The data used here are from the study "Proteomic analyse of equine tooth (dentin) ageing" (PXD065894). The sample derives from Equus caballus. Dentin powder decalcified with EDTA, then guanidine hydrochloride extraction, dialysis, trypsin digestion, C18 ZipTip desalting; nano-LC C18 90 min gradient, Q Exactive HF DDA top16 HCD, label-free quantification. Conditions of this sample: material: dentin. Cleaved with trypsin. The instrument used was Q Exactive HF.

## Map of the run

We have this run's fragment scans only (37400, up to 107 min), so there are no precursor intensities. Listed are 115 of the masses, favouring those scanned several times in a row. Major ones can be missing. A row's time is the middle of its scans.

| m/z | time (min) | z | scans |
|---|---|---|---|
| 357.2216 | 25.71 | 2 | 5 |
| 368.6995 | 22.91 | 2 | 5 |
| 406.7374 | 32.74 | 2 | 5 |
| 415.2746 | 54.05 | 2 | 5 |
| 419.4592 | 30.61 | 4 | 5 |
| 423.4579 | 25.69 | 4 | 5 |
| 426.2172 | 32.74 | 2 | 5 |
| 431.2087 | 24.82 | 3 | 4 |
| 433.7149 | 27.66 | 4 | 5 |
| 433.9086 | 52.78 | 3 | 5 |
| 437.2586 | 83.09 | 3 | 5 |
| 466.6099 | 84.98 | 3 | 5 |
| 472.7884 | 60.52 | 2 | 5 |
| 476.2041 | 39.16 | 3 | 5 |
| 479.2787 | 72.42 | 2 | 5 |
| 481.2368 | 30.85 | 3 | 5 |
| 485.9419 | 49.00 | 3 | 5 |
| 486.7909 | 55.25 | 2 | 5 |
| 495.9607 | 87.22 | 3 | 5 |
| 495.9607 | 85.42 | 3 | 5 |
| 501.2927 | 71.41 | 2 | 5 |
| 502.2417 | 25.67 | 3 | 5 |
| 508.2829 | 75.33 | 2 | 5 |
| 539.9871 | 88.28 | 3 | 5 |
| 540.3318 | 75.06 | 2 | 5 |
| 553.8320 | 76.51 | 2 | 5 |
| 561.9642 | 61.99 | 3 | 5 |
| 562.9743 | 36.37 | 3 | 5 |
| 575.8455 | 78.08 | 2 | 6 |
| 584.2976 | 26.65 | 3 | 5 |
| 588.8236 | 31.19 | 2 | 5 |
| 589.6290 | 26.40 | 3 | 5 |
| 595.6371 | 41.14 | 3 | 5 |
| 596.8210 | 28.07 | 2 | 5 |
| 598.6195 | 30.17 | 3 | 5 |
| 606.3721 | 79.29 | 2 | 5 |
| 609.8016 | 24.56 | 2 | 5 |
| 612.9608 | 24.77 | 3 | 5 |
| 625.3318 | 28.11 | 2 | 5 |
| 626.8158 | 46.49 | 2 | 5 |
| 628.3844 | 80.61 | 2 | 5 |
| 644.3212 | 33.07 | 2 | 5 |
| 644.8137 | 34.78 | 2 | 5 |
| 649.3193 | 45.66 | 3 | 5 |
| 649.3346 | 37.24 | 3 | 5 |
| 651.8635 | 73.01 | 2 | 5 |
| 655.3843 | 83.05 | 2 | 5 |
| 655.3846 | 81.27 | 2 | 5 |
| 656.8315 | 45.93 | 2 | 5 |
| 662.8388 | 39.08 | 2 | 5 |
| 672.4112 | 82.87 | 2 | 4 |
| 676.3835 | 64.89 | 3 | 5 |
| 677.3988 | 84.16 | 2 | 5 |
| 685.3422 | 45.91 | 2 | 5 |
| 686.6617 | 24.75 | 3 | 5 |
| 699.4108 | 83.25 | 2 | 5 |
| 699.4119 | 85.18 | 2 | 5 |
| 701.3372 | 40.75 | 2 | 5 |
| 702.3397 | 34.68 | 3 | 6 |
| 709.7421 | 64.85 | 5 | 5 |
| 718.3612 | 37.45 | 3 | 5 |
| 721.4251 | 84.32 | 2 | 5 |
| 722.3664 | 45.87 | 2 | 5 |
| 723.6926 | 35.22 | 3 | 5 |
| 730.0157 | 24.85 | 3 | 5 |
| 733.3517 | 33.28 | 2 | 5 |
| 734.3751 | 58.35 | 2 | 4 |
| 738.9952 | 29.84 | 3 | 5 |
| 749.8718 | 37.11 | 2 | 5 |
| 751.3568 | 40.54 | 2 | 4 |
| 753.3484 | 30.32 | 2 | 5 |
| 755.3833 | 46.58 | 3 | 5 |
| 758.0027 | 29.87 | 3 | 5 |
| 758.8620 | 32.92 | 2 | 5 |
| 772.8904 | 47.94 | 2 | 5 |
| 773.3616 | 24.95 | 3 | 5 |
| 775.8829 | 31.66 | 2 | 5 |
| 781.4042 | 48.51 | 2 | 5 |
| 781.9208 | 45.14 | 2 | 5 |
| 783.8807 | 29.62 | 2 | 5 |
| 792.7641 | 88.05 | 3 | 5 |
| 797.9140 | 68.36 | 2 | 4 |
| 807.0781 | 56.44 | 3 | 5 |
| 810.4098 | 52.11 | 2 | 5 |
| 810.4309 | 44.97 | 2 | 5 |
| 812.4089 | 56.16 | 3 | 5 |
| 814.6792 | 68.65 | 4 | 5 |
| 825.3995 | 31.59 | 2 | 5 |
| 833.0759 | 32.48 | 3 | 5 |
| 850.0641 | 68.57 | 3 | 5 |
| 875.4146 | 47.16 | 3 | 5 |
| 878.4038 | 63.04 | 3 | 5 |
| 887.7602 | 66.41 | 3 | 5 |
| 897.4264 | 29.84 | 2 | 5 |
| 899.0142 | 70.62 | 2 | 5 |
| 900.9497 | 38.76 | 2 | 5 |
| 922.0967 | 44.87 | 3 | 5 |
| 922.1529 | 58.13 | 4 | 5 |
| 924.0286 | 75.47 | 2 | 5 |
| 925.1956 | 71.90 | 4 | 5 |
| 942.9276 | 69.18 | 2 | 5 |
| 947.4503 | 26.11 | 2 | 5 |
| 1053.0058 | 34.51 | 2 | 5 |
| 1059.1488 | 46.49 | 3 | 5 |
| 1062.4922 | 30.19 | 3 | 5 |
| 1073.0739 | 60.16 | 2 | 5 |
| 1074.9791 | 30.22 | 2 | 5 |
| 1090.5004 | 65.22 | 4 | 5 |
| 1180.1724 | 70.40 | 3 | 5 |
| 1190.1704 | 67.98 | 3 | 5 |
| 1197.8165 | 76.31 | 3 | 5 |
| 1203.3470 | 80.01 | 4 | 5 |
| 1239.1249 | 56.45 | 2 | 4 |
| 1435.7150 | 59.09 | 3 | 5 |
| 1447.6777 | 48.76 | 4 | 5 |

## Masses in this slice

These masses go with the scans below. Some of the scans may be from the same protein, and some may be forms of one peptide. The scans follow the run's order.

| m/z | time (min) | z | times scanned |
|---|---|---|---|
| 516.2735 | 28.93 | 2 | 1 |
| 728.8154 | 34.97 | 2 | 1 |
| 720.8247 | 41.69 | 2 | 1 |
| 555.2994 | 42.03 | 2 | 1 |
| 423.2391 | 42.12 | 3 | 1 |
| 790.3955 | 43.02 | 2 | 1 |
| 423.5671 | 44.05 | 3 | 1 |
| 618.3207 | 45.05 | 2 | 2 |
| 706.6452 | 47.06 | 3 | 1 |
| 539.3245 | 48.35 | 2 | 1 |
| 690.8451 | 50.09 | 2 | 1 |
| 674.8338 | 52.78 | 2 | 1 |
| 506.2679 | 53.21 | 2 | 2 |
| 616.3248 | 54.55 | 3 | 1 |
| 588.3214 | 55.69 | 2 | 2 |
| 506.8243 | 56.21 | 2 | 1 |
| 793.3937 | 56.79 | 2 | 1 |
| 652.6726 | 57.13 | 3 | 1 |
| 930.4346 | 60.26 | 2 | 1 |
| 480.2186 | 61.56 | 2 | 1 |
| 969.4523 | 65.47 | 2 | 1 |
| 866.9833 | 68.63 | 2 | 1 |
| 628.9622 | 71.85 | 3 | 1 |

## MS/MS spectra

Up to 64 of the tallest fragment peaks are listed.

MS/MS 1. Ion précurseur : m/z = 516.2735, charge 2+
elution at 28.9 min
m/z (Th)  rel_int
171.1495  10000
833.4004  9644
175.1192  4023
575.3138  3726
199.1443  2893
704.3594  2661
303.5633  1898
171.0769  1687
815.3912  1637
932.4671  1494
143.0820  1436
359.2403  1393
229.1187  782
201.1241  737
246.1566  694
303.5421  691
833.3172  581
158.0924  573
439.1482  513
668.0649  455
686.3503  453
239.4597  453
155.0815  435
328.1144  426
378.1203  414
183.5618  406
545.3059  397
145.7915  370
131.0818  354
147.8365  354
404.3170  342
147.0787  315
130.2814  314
Best match: VVEESELAR [0.99]
Protein: Complement component C9 (C9, P48770)
Peak labels: 158.0924 [y1-NH3] | 171.1495 [a2] | 175.1192 [y1] | 199.1443 [b2] | 201.1241 [int. VE-CO] | 229.1187 [int. VE] | 246.1566 [y2] | 359.2403 [y3] | 575.3138 [y5] | 686.3503 [y6-H2O] | 704.3594 [y6] | 815.3912 [y7-H2O] | 833.4004 [y7] | 932.4671 [y8]

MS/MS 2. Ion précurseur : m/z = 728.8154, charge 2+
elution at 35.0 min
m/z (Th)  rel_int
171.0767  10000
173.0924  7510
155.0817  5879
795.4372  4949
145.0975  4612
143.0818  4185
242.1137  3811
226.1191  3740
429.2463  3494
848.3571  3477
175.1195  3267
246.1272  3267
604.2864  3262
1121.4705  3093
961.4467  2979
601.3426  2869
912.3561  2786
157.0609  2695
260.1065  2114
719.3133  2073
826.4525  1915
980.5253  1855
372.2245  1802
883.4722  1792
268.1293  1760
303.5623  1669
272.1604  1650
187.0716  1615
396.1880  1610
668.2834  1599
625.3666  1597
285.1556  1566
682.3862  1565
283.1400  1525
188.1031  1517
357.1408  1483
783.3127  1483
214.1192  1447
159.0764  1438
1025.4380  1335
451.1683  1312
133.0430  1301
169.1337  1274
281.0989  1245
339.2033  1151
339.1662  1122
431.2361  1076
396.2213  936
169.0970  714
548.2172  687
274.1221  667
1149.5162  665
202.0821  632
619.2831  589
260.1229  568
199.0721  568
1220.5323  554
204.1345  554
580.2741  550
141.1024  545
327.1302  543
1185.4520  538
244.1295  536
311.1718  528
Best match: TAVC(cam)IEN(deam)SC(cam)M(ox)VR [0.99]
Protein: Periostin (POSTN, F6Y0G5)
Peak labels: 133.0430 [imm C(cam)] | 145.0975 [a2] | 155.0817 [b2-H2O] | 173.0924 [b2] | 175.1195 [y1] | 272.1604 [b3] | 604.2864 [y5-CH4SO] | 668.2834 [y5] | 719.3133 [y6-CH4SO] | 783.3127 [y6] | 848.3571 [y7-CH4SO] | 912.3561 [y7] | 961.4467 [y8-CH4SO] | 1025.4380 [y8] | 1121.4705 [y9-CH4SO] | 1220.5323 [y10-CH4SO]

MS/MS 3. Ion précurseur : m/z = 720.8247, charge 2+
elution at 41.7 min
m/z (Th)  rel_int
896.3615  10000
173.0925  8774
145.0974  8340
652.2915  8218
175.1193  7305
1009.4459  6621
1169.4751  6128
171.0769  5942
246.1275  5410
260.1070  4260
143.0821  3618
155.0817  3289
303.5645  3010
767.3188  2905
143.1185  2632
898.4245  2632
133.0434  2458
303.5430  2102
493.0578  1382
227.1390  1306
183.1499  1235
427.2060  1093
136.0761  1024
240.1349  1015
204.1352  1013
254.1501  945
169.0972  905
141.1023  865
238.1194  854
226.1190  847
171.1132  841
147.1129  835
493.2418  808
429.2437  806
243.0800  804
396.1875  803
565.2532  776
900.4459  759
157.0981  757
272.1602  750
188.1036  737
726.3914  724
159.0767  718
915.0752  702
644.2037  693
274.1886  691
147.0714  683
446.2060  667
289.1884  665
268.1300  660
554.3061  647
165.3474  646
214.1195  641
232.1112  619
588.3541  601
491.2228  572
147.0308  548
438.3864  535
Against scan 2, the neutral mass is about 15.98 Da lighter. Shared peaks include scan 2's b2, b3 and y1. Moved by the same mass: that scan's y5 to 652.2915, y6 to 767.3188, y7 to 896.3615, y8 to 1009.4459.
Best match: TAVC(cam)IEN(deam)SC(cam)MVR [0.90]
Protein: Periostin (POSTN, F6Y0G5)
Peak labels: 133.0434 [imm C(cam)] | 143.1185 [int. AV-CO] | 145.0974 [a2] | 155.0817 [b2-H2O] | 171.1132 [int. AV] | 173.0925 [b2] | 175.1193 [y1] | 232.1112 [int. VC(cam)-CO] | 254.1501 [b3-H2O] | 260.1070 [int. VC(cam)] | 272.1602 [b3] | 274.1886 [y2] | 652.2915 [y5] | 767.3188 [y6] | 896.3615 [y7] | 1009.4459 [y8] | 1169.4751 [y9]

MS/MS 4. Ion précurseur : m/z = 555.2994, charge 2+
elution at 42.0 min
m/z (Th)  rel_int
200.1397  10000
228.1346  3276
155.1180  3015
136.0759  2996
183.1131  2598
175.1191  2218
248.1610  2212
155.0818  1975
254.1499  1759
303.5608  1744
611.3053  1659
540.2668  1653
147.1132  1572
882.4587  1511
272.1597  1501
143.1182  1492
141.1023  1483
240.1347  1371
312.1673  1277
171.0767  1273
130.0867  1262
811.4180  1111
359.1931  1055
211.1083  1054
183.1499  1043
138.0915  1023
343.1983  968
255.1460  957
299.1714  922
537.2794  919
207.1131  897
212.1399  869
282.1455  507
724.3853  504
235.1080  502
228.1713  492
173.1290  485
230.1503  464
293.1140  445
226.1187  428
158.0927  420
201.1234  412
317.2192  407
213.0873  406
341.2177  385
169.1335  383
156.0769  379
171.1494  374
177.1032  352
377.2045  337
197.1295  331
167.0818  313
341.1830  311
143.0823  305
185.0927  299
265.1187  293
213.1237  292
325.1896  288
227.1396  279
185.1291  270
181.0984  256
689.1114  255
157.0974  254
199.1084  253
Best match: NLASLAYETK [0.99]
Protein: Complement component C9 (C9, P48770)
Peak labels: 130.0867 [y1-NH3] | 136.0759 [imm Y] | 147.1132 [y1] | 173.1290 [int. SL-CO] | 183.1131 [int. SL-H2O] | 185.1291 [int. LA] | 200.1397 [a2] | 201.1234 [int. SL] | 207.1131 [int. AY-CO] | 211.1083 [b2-NH3] | 228.1346 [b2] | 230.1503 [y2-H2O] | 235.1080 [int. AY] | 248.1610 [y2] | 254.1499 [int. LAS-H2O] | 265.1187 [int. YE-CO] | 272.1597 [int. LAS] | 282.1455 [b3-NH3] | 293.1140 [int. YE] | 299.1714 [b3] | 343.1983 [int. ASLA] | 359.1931 [y3-H2O] | 377.2045 [y3] | 540.2668 [y4] | 611.3053 [y5] | 724.3853 [y6] | 811.4180 [y7] | 882.4587 [y8]

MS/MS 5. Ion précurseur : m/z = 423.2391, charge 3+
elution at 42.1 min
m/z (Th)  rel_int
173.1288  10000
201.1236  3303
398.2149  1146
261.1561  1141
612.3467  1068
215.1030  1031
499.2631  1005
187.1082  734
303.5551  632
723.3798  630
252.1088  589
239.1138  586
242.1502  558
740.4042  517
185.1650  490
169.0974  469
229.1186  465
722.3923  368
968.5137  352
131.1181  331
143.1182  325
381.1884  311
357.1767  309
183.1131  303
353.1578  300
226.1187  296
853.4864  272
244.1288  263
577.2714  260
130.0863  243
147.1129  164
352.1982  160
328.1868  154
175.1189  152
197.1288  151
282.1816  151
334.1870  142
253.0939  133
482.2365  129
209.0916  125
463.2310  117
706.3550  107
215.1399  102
Best match: SLVDLQLTHNK [0.99]
Protein: Lumican (LUM, A0A9L0T021)
Peak labels: 130.0863 [y1-NH3] | 147.1129 [y1] | 173.1288 [a2] | 183.1131 [b2-H2O] | 187.1082 [int. VD-CO] | 197.1288 [int. LT-H2O] | 201.1236 [b2] | 215.1030 [int. VD] | 215.1399 [int. LT] | 229.1186 [int. DL] | 239.1138 [int. TH] | 242.1502 [int. LQ] | 244.1288 [y2-NH3] | 252.1088 [int. HN] | 261.1561 [y2] | 282.1816 [b3-H2O] | 328.1868 [int. LVD] | 334.1870 [int. LTH-H2O] | 352.1982 [int. LTH] | 353.1578 [int. THN] | 357.1767 [int. DLQ] | 381.1884 [y3-NH3] | 398.2149 [y3] | 482.2365 [y4-NH3] | 499.2631 [y4] | 612.3467 [y5] | 722.3923 [y6-H2O] | 723.3798 [y6-NH3] | 740.4042 [y6] | 853.4864 [y7] | 968.5137 [y8]

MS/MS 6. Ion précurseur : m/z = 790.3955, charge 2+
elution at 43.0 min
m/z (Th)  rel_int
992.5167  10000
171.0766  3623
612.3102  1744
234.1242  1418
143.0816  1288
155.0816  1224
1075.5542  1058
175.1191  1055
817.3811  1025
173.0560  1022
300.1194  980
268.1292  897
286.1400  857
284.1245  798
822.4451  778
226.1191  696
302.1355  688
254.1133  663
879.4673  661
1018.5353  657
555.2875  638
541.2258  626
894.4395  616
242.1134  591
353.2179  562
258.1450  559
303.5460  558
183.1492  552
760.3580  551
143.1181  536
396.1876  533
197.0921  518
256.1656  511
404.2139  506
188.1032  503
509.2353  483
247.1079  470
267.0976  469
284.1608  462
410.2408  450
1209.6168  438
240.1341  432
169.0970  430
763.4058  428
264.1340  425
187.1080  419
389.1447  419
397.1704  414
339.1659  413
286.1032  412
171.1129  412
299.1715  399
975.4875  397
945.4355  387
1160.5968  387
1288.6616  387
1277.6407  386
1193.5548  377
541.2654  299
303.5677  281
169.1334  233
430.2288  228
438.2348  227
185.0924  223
Best match: QYNVGPSASQYPLR [0.35]
Protein: Fibronectin (FN1, Q28377), if the peptide is right
Peak labels: 175.1191 [y1] | 264.1340 [a2] | 389.1447 [b3-NH3] | 763.4058 [y6] | 817.3811 [b8] | 1018.5353 [y9] | 1075.5542 [y10] | 1288.6616 [y12]

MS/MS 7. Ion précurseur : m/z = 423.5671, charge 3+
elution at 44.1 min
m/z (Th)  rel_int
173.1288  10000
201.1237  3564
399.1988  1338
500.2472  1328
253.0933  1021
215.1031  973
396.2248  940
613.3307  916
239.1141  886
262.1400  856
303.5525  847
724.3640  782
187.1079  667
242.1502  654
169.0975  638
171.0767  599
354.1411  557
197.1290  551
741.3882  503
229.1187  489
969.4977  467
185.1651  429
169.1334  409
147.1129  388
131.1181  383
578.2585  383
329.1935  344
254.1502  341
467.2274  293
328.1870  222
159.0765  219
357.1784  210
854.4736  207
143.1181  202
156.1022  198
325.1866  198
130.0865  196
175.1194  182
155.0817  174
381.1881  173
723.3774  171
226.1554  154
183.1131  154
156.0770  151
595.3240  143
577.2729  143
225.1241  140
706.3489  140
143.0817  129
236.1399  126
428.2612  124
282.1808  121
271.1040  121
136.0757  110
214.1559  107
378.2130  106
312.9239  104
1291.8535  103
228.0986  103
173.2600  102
Against scan 5, the neutral mass is about 0.98 Da heavier. The peaks in common include that scan's b2 and y1. Moved by the same mass: scan 5's y2 to 262.1400, y3 to 399.1988, y4 to 500.2472, y5 to 613.3307, y6 to 741.3882.
Best match: SLVDLQLTHN(deam)K [0.99]
Protein: Lumican (LUM, A0A9L0T021)
Peak labels: 130.0865 [y1-NH3] | 147.1129 [y1] | 173.1288 [a2] | 183.1131 [b2-H2O] | 187.1079 [int. VD-CO] | 201.1237 [b2] | 214.1559 [int. LQ-CO] | 215.1031 [int. VD] | 229.1187 [int. DL] | 239.1141 [int. TH] | 242.1502 [int. LQ] | 253.0933 [int. HN(deam)] | 262.1400 [y2] | 282.1808 [b3-H2O] | 328.1870 [int. LVD] | 354.1411 [int. THN(deam)] | 357.1784 [int. DLQ] | 381.1881 [y3-H2O] | 399.1988 [y3] | 467.2274 [int. LTHN(deam)] | 500.2472 [y4] | 595.3240 [y5-H2O] | 613.3307 [y5] | 723.3774 [y6-H2O] | 724.3640 [y6-NH3] | 741.3882 [y6] | 854.4736 [y7] | 969.4977 [y8]

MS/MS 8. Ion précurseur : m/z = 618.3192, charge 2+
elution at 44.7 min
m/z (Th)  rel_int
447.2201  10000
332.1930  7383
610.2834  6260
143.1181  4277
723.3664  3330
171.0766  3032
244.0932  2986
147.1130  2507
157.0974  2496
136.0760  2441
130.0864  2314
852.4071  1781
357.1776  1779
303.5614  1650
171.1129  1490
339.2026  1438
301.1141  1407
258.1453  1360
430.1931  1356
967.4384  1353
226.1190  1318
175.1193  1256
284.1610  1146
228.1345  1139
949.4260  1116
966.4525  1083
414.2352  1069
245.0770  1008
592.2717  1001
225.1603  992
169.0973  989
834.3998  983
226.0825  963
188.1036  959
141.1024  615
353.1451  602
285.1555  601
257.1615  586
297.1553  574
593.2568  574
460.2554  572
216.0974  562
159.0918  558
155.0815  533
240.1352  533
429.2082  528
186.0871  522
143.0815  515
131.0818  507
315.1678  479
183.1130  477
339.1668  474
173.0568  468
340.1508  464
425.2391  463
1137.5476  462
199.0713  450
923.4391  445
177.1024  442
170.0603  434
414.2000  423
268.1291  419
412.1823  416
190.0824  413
Best match: VGLNELYN(deam)GQK [0.98]
Protein: Periostin (POSTN, F6Y0G5)
Peak labels: 130.0864 [y1-NH3] | 136.0760 [imm Y] | 143.1181 [int. GL-CO] | 147.1130 [y1] | 157.0974 [b2] | 171.1129 [int. GL] | 173.0568 [int. N(deam)G] | 186.0871 [int. GQ] | 216.0974 [int. NE-CO] | 226.0825 [int. NE-H2O] | 228.1345 [int. LN] | 244.0932 [int. NE] | 257.1615 [y2-H2O] | 258.1453 [y2-NH3] | 285.1555 [int. GLN] | 301.1141 [int. N(deam)GQ] | 315.1678 [y3-NH3] | 332.1930 [y3] | 339.1668 [int. LNE-H2O] | 357.1776 [int. LNE] | 414.2000 [int. GLNE] | 429.2082 [y4-H2O] | 430.1931 [y4-NH3] | 447.2201 [y4] | 593.2568 [y5-NH3] | 610.2834 [y5] | 723.3664 [y6] | 834.3998 [y7-H2O] | 852.4071 [y7] | 949.4260 [y8-NH3] | 966.4525 [y8]

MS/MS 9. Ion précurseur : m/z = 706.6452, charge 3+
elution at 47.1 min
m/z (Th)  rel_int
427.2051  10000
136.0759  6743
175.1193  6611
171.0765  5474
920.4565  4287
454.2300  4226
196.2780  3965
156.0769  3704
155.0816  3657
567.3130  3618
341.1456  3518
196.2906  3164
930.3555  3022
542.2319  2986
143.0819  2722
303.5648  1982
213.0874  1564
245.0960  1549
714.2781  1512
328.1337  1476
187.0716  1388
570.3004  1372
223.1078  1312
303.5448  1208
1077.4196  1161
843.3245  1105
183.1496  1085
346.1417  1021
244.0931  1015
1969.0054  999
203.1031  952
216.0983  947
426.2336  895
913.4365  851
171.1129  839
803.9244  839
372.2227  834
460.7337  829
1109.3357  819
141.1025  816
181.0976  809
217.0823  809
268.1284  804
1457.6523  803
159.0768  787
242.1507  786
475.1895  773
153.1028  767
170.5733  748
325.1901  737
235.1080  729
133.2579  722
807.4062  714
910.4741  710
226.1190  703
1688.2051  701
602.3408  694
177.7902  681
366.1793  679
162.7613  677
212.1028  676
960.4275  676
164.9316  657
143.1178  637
Best match: LPDQLPM(ox)TEFSEGDN(deam)HDR [0.85]; LPDQLP(ox)MTEFSEGDN(deam)HDR [0.15]
Protein: Clusterin (CLU, Q29482)
Peak labels, assuming the first: 175.1193 [y1] | 183.1496 [a2] | 328.1337 [int. PM(ox)T-H2O] | 341.1456 [int. PDQ] | 346.1417 [int. PM(ox)T] | 426.2336 [a4] | 427.2051 [y3] | 454.2300 [b4] | 475.1895 [int. PM(ox)TE] | 542.2319 [y4] | 567.3130 [b5] | 714.2781 [y6] | 843.3245 [y7] | 930.3555 [y8] | 1077.4196 [y9]

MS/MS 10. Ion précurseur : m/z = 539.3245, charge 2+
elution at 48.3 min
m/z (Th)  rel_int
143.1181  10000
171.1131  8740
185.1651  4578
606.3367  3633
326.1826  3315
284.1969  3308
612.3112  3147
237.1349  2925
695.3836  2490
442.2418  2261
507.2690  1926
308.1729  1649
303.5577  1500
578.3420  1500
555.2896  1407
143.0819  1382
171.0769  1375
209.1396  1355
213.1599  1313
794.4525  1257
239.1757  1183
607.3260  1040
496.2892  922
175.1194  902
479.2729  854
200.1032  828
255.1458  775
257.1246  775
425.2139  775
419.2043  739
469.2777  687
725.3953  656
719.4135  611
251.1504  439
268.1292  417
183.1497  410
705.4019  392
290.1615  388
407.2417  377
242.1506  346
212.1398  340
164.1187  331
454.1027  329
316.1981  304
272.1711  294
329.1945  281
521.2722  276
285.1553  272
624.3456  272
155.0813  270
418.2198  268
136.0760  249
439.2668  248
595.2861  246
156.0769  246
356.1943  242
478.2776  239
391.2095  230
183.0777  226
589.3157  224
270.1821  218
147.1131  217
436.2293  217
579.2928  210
Best match: AVLVAQGLHVA [0.99]
Protein: Secreted phosphoprotein 1 (SPP1, F7AYC1)
Peak labels: 143.1181 [a2] | 171.1131 [b2] | 185.1651 [int. VL-CO] | 200.1032 [int. AQ] | 209.1396 [int. HV-CO] | 213.1599 [int. VL] | 237.1349 [int. HV] | 251.1504 [int. LH] | 257.1246 [int. AQG] | 284.1969 [b3] | 308.1729 [y3-H2O] | 326.1826 [y3] | 356.1943 [int. VAQG] | 407.2417 [int. GLHV] | 436.2293 [int. QGLH] | 439.2668 [y4] | 496.2892 [y5] | 607.3260 [y6-NH3] | 624.3456 [y6] | 695.3836 [y7] | 794.4525 [y8]

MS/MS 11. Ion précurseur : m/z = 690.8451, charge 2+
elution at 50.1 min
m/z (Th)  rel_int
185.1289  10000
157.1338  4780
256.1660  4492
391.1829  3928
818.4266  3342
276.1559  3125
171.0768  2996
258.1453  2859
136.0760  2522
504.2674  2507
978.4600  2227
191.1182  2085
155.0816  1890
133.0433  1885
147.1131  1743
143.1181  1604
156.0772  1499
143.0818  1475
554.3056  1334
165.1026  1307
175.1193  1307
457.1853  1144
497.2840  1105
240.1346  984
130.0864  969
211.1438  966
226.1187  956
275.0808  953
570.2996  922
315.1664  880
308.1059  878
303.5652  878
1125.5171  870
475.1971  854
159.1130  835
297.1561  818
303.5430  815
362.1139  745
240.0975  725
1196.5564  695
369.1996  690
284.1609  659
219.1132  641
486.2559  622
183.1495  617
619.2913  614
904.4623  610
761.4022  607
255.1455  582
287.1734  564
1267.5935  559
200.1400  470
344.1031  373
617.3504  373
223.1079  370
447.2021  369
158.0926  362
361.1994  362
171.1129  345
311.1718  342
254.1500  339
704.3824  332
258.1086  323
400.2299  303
Best match: IAAFC(cam)GGSIIN(deam)EK [0.99]
Protein: Coagulation factor IX (F9, F6RFT9)
Peak labels: 130.0864 [y1-NH3] | 133.0433 [imm C(cam)] | 143.0818 [int. AA] | 147.1131 [y1] | 157.1338 [a2] | 185.1289 [b2] | 191.1182 [int. AF-CO] | 219.1132 [int. AF] | 256.1660 [b3] | 258.1453 [y2-H2O] | 275.0808 [int. C(cam)GG] | 276.1559 [y2] | 308.1059 [int. FC(cam)] | 315.1664 [int. GGSI] | 362.1139 [int. C(cam)GGS] | 391.1829 [y3] | 486.2559 [y4-H2O] | 504.2674 [y4] | 617.3504 [y5] | 704.3824 [y6] | 761.4022 [y7] | 818.4266 [y8] | 978.4600 [y9] | 1125.5171 [y10] | 1196.5564 [y11] | 1267.5935 [y12]

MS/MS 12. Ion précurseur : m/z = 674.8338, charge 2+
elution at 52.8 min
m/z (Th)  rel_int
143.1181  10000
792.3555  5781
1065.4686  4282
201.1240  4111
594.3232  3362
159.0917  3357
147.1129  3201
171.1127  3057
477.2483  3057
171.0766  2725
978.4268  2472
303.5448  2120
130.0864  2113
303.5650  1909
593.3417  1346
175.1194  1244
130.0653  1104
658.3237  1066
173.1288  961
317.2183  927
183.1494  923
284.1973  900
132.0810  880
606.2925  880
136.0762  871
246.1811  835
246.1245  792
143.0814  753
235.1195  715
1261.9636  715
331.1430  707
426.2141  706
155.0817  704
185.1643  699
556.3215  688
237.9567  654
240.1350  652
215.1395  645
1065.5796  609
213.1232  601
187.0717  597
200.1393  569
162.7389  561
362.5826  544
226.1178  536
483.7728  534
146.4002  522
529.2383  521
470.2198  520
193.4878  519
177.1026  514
Best match: GIISWGEEC(cam)AVK [0.99]
Protein: Coagulation factor IX (F9, F6RFT9)
Peak labels: 130.0864 [y1-NH3] | 143.1181 [a2] | 147.1129 [y1] | 159.0917 [imm W] | 171.1127 [b2] | 173.1288 [int. IS-CO] | 187.0717 [int. GE] | 201.1240 [int. IS] | 246.1811 [y2] | 284.1973 [b3] | 317.2183 [y3] | 331.1430 [int. SWG] | 477.2483 [y4] | 606.2925 [y5] | 792.3555 [y7] | 978.4268 [y8] | 1065.4686 [y9]

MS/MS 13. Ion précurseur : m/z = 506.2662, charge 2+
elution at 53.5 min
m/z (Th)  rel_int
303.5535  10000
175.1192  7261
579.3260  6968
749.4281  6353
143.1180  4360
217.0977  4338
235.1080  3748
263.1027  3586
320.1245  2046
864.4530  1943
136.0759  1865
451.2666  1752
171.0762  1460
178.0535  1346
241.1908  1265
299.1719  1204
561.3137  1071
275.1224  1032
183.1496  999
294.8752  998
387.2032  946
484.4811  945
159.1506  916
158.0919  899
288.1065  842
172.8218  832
Best match: FN(deam)GLQYLR [0.99]
Protein: Lumican (LUM, A0A9L0T021)
Peak labels: 136.0759 [imm Y] | 158.0919 [y1-NH3] | 175.1192 [y1] | 235.1080 [a2] | 263.1027 [b2] | 299.1719 [int. GLQ] | 320.1245 [b3] | 451.2666 [y3] | 561.3137 [y4-H2O] | 579.3260 [y4] | 749.4281 [y6] | 864.4530 [y7]

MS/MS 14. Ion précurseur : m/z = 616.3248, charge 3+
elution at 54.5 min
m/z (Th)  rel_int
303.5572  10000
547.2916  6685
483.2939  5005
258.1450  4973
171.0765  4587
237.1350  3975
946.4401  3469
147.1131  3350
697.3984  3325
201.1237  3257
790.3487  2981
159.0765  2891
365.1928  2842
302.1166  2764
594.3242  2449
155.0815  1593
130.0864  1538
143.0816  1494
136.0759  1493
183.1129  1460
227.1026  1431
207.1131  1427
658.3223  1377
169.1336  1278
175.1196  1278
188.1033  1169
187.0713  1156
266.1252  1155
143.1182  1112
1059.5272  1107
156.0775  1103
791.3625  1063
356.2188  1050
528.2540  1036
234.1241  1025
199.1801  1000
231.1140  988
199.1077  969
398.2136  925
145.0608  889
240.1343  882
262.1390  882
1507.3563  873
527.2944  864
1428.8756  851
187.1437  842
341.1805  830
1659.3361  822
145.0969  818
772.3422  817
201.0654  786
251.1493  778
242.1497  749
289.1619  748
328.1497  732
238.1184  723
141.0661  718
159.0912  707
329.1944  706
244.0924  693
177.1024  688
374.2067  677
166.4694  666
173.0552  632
Best match: VHQYFN(deam)VGLIQP(ox)GMVK [0.85]; VHQYFN(deam)VGLIQPGM(ox)VK [0.15]
Protein: Complement C3 (C3, A0A9L0RG95)
Peak labels, assuming the first: 130.0864 [y1-NH3] | 136.0759 [imm Y] | 147.1131 [y1] | 237.1350 [b2] | 302.1166 [int. P(ox)GM] | 365.1928 [b3] | 528.2540 [b4] | 547.2916 [y5] | 658.3223 [y6-NH3] | 772.3422 [b6-H2O] | 790.3487 [b6] | 946.4401 [b8] | 1059.5272 [b9]

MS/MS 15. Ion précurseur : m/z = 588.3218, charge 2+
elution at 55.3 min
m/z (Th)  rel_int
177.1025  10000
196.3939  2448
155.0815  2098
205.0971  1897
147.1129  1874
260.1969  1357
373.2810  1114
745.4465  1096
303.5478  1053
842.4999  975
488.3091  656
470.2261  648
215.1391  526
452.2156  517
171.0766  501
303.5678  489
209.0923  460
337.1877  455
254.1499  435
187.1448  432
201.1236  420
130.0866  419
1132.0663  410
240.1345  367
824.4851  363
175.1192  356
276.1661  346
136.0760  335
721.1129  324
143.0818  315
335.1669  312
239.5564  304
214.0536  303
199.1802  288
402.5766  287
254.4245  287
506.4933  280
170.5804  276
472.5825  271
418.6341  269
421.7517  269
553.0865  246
Best match: GFEPGVTN(deam)ILK [0.99]
Protein: Periostin (POSTN, F6Y0G5)
Peak labels: 130.0866 [y1-NH3] | 147.1129 [y1] | 155.0815 [int. PG] | 177.1025 [a2] | 201.1236 [int. VT] | 205.0971 [b2] | 254.1499 [int. PGV] | 260.1969 [y2] | 373.2810 [y3] | 421.7517 [y8^2] | 470.2261 [int. PGVTN(deam)] | 488.3091 [y4] | 745.4465 [y7] | 824.4851 [y8-H2O] | 842.4999 [y8]

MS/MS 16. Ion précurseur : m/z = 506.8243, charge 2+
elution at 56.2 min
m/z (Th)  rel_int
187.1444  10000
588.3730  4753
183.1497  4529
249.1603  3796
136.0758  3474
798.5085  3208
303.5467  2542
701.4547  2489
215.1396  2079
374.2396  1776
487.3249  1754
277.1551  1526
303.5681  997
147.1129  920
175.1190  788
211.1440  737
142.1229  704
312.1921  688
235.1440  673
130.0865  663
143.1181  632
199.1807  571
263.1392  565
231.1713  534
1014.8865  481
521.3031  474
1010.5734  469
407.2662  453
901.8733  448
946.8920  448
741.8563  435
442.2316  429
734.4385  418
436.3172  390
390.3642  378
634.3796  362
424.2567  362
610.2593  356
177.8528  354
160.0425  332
Best match: TLPLTLGGLK [0.99]
Protein: Amelotin (AMTN, A0A9L0SF46)
Peak labels: 130.0865 [y1-NH3] | 147.1129 [y1] | 183.1497 [int. LP-CO] | 187.1444 [a2] | 211.1440 [int. LP] | 215.1396 [b2] | 312.1921 [b3] | 374.2396 [y4] | 407.2662 [b4-H2O] | 487.3249 [y5] | 588.3730 [y6] | 701.4547 [y7] | 798.5085 [y8]

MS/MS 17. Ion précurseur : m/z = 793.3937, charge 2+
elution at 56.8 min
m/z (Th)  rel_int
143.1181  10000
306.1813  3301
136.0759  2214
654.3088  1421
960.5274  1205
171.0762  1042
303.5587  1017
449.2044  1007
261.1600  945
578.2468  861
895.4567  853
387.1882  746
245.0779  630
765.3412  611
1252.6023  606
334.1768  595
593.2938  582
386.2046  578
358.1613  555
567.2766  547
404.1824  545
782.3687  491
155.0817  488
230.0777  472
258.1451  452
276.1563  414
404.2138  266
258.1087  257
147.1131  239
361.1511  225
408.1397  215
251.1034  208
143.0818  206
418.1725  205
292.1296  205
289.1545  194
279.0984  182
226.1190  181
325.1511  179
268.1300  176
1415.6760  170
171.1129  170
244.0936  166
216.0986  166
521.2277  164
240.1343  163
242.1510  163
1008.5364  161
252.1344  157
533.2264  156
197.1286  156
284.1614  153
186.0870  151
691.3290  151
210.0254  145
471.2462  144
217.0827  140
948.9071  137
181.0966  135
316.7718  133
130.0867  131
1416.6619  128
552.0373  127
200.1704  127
Best match: (cam)-LYDELLQSYQEK [0.90]
Protein: Clusterin (CLU, Q29482)
Peak labels: 130.0867 [y1-NH3] | 136.0759 [imm Y] | 143.1181 [a1] | 147.1131 [y1] | 171.1129 [b1] | 216.0986 [int. QS] | 217.0827 [int. DE-CO] | 242.1510 [int. LQ] | 245.0779 [int. DE] | 251.1034 [int. SY] | 258.1087 [int. QE] | 258.1451 [y2-H2O] | 276.1563 [y2] | 279.0984 [int. YD] | 292.1296 [int. YQ] | 306.1813 [a2] | 334.1768 [b2] | 358.1613 [int. DEL] | 386.2046 [y3-H2O] | 387.1882 [y3-NH3] | 404.2138 [y3] | 408.1397 [int. YDE] | 449.2044 [b3] | 471.2462 [int. DELL] | 521.2277 [int. YDEL] | 567.2766 [y4] | 578.2468 [b4] | 654.3088 [y5] | 691.3290 [b5] | 765.3412 [y6-NH3] | 782.3687 [y6] | 895.4567 [y7] | 1008.5364 [y8] | 1252.6023 [y10] | 1415.6760 [y11]

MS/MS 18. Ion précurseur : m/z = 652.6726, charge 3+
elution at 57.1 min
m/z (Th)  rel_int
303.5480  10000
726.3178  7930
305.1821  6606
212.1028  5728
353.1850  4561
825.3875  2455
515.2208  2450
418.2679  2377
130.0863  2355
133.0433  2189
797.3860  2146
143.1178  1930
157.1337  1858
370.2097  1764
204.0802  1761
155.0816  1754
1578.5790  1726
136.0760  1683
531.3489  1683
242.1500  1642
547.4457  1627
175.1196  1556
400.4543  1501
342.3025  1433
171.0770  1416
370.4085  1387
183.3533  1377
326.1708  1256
Best match: GRDQ(deam)GPNVC(cam)ALQQILGTK [0.75]; GRDQGPN(deam)VC(cam)ALQQILGTK [0.10]
Protein: Periostin (POSTN, F6Y0G5)
Peak labels, assuming the first: 130.0863 [y1-NH3] | 133.0433 [imm C(cam)] | 305.1821 [y3] | 370.2097 [int. LQQ] | 418.2679 [y4] | 515.2208 [b5] | 531.3489 [y5] | 726.3178 [b7] | 797.3860 [a8] | 825.3875 [b8]

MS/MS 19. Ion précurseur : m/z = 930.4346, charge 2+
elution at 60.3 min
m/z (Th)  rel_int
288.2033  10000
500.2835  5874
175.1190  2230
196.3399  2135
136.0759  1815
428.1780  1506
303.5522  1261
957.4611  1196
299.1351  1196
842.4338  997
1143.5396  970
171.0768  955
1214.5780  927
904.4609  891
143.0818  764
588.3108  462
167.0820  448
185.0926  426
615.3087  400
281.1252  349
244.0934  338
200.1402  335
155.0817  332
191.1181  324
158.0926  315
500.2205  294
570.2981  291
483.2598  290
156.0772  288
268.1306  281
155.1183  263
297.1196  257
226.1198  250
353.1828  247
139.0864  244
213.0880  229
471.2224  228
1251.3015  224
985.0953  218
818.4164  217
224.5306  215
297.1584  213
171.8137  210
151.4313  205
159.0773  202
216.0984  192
Best match: FAPSNEAWDNLDPDIR [0.99]
Protein: Periostin (POSTN, F6Y0G5)
Peak labels: 158.0926 [y1-NH3] | 167.0820 [int. PS-H2O] | 175.1190 [y1] | 185.0926 [int. PS] | 191.1181 [a2] | 213.0880 [int. DP] | 216.0984 [int. NE-CO] | 244.0934 [int. NE] | 281.1252 [int. PSN-H2O] | 288.2033 [y2] | 299.1351 [int. PSN] | 428.1780 [int. PSNE] | 483.2598 [y4-NH3] | 500.2835 [y4] | 615.3087 [y5] | 842.4338 [y7] | 957.4611 [y8] | 1143.5396 [y9] | 1214.5780 [y10]

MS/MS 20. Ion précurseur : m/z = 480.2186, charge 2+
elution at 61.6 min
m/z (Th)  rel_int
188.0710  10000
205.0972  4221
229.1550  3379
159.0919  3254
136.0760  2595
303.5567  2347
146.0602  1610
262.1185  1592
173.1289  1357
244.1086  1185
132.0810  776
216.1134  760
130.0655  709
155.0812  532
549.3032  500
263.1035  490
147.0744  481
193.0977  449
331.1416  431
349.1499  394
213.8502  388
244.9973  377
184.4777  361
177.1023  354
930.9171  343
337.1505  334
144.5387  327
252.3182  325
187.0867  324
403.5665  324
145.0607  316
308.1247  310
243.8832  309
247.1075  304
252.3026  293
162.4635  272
Best match: FGSGYVSGW [0.70]
Protein: Coagulation factor IX (F9, F6RFT9), if the peptide is right
Peak labels: 136.0760 [imm Y] | 159.0919 [imm W] | 177.1023 [a2] | 187.0867 [b2-H2O] | 205.0972 [b2] | 244.1086 [y2-H2O] | 262.1185 [y2] | 308.1247 [int. SGY] | 331.1416 [b4-H2O] | 349.1499 [b4]

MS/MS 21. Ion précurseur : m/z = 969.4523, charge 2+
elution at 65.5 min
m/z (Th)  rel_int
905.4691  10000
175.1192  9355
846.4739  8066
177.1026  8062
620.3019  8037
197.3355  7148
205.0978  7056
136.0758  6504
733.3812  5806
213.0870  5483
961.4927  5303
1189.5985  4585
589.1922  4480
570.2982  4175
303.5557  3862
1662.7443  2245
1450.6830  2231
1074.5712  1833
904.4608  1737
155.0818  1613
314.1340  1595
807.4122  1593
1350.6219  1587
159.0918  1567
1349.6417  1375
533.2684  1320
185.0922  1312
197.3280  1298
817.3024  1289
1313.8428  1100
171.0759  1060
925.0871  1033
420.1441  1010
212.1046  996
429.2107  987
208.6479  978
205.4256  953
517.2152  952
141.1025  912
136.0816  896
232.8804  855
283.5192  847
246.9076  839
Best match: GFAPDTC(cam)DLDLLSSGVDR [0.99]
Protein: Complement C3 (C3, A0A9L0RG95)
Peak labels: 175.1192 [y1] | 177.1026 [a2] | 185.0922 [int. PD-CO] | 205.0978 [b2] | 213.0870 [int. PD] | 314.1340 [int. PDT] | 429.2107 [y4-NH3] | 533.2684 [y5] | 589.1922 [int. PDTC(cam)D] | 620.3019 [y6] | 733.3812 [y7] | 846.4739 [y8] | 961.4927 [y9] | 1074.5712 [y10] | 1189.5985 [y11] | 1349.6417 [y12] | 1450.6830 [y13] | 1662.7443 [y15]

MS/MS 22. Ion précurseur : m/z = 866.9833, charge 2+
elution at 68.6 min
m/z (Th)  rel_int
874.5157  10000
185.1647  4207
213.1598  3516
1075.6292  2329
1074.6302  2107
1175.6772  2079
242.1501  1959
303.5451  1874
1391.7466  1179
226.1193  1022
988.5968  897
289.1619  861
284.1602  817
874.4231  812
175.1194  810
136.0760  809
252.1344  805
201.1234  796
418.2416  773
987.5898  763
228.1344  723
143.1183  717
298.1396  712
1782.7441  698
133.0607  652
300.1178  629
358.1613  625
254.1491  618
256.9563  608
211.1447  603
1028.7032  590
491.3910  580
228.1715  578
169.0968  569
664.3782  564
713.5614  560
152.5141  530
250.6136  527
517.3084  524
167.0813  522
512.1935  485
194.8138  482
Best match: VLEDTTSLPLFVGSVR [0.99]
Protein: Serpin family F member 2 (SERPINF2, A0A9L0TER8)
Peak labels: 175.1194 [y1] | 185.1647 [a2] | 201.1234 [int. SL] | 211.1447 [int. LP] | 213.1598 [b2] | 358.1613 [int. LED] | 418.2416 [y4] | 517.3084 [y5] | 664.3782 [y6] | 874.5157 [y8] | 987.5898 [y9] | 988.5968 [y9 M+1] | 1074.6302 [y10] | 1075.6292 [y10 M+1] | 1175.6772 [y11] | 1391.7466 [y13]

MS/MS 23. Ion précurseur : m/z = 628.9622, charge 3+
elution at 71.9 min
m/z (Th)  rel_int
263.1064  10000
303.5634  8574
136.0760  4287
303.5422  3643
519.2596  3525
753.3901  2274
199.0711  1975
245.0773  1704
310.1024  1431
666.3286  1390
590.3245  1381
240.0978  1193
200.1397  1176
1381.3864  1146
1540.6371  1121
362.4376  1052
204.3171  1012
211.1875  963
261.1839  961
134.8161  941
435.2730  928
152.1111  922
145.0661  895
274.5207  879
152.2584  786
Best match: EDFLEQSEQLFGAKPM(ox) [0.65]; EDFLEQSEQLFGAKP(ox)M [0.25]
Protein: Serpin family F member 2 (SERPINF2, A0A9L0TER8)
Peak labels, assuming the first: 245.0773 [b2] | 263.1064 [y2] | 519.2596 [y5] | 666.3286 [y6]

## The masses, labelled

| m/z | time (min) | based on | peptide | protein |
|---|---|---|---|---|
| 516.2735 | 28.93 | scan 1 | VVEESELAR | C9 |
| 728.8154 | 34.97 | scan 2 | TAVC(cam)IEN(deam)SC(cam)M(ox)VR | POSTN |
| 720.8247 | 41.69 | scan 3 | TAVC(cam)IEN(deam)SC(cam)MVR | POSTN |
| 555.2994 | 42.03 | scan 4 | NLASLAYETK | C9 |
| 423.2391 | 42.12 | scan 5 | SLVDLQLTHNK | LUM |
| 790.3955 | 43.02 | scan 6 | QYNVGPSASQYPLR (only a guess) | FN1, if the peptide is right |
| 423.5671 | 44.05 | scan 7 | SLVDLQLTHN(deam)K | LUM |
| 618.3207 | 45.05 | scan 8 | VGLNELYN(deam)GQK | POSTN |
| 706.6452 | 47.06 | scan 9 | LPDQLPM(ox)TEFSEGDN(deam)HDR (site uncertain) | CLU |
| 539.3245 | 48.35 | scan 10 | AVLVAQGLHVA | SPP1 |
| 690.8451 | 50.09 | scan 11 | IAAFC(cam)GGSIIN(deam)EK | Coagulation factor IX (F6RFT9) |
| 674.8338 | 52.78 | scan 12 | GIISWGEEC(cam)AVK | Coagulation factor IX (F6RFT9) |
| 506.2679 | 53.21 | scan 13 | FN(deam)GLQYLR | LUM |
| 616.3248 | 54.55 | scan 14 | VHQYFN(deam)VGLIQP(ox)GMVK (site uncertain) | Complement C3 (A0A9L0RG95) |
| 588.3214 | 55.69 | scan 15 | GFEPGVTN(deam)ILK | POSTN |
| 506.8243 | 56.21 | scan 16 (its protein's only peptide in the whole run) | TLPLTLGGLK | AMTN (rests on one peptide) |
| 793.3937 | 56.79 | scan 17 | (cam)-LYDELLQSYQEK | CLU |
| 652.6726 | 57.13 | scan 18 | GRDQ(deam)GPNVC(cam)ALQQILGTK (site uncertain) | POSTN |
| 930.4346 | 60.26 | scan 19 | FAPSNEAWDNLDPDIR | POSTN |
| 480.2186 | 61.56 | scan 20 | FGSGYVSGW (uncertain) | Coagulation factor IX (F6RFT9), if the peptide is right |
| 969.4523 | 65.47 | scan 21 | GFAPDTC(cam)DLDLLSSGVDR | Complement C3 (A0A9L0RG95) |
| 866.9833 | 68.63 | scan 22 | VLEDTTSLPLFVGSVR | SERPINF2 |
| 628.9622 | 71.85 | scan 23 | EDFLEQSEQLFGAKPM(ox) (site uncertain) | SERPINF2 |

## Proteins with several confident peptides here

- Scans 1 and 4: 2 peptides of Complement component C9 (C9, P48770). These scans cover residues 146-154 and 198-207 of its 547 residues.
- Scans 2, 3, 8, 15, 18 and 19: 5 peptides of Periostin (POSTN, F6Y0G5). These scans cover residues 36-53, 135-150, 438-448, 464-475 and 576-586 of its 836 residues.
- Scans 5, 7 and 13: 2 peptides of Lumican (LUM, A0A9L0T021). These scans cover residues 154-164 and 244-251 of its 354 residues.
- Scans 9 and 17: 2 peptides of Clusterin (CLU, Q29482). These scans cover residues 265-282 and 340-351 of its 449 residues.
- Scans 11 and 12: 2 peptides of Coagulation factor IX (F9, F6RFT9). These scans cover residues 244-256 and 423-434 of its 457 residues. Scan 20 may belong here too.
- Scans 14 and 21: 2 peptides of Complement C3 (C3, A0A9L0RG95). These scans cover residues 1483-1500 and 1536-1551 of its 1736 residues.
- Scans 22 and 23: 2 peptides of Serpin family F member 2 (SERPINF2, A0A9L0TER8). These scans cover residues 240-255 and 483-498 of its 555 residues.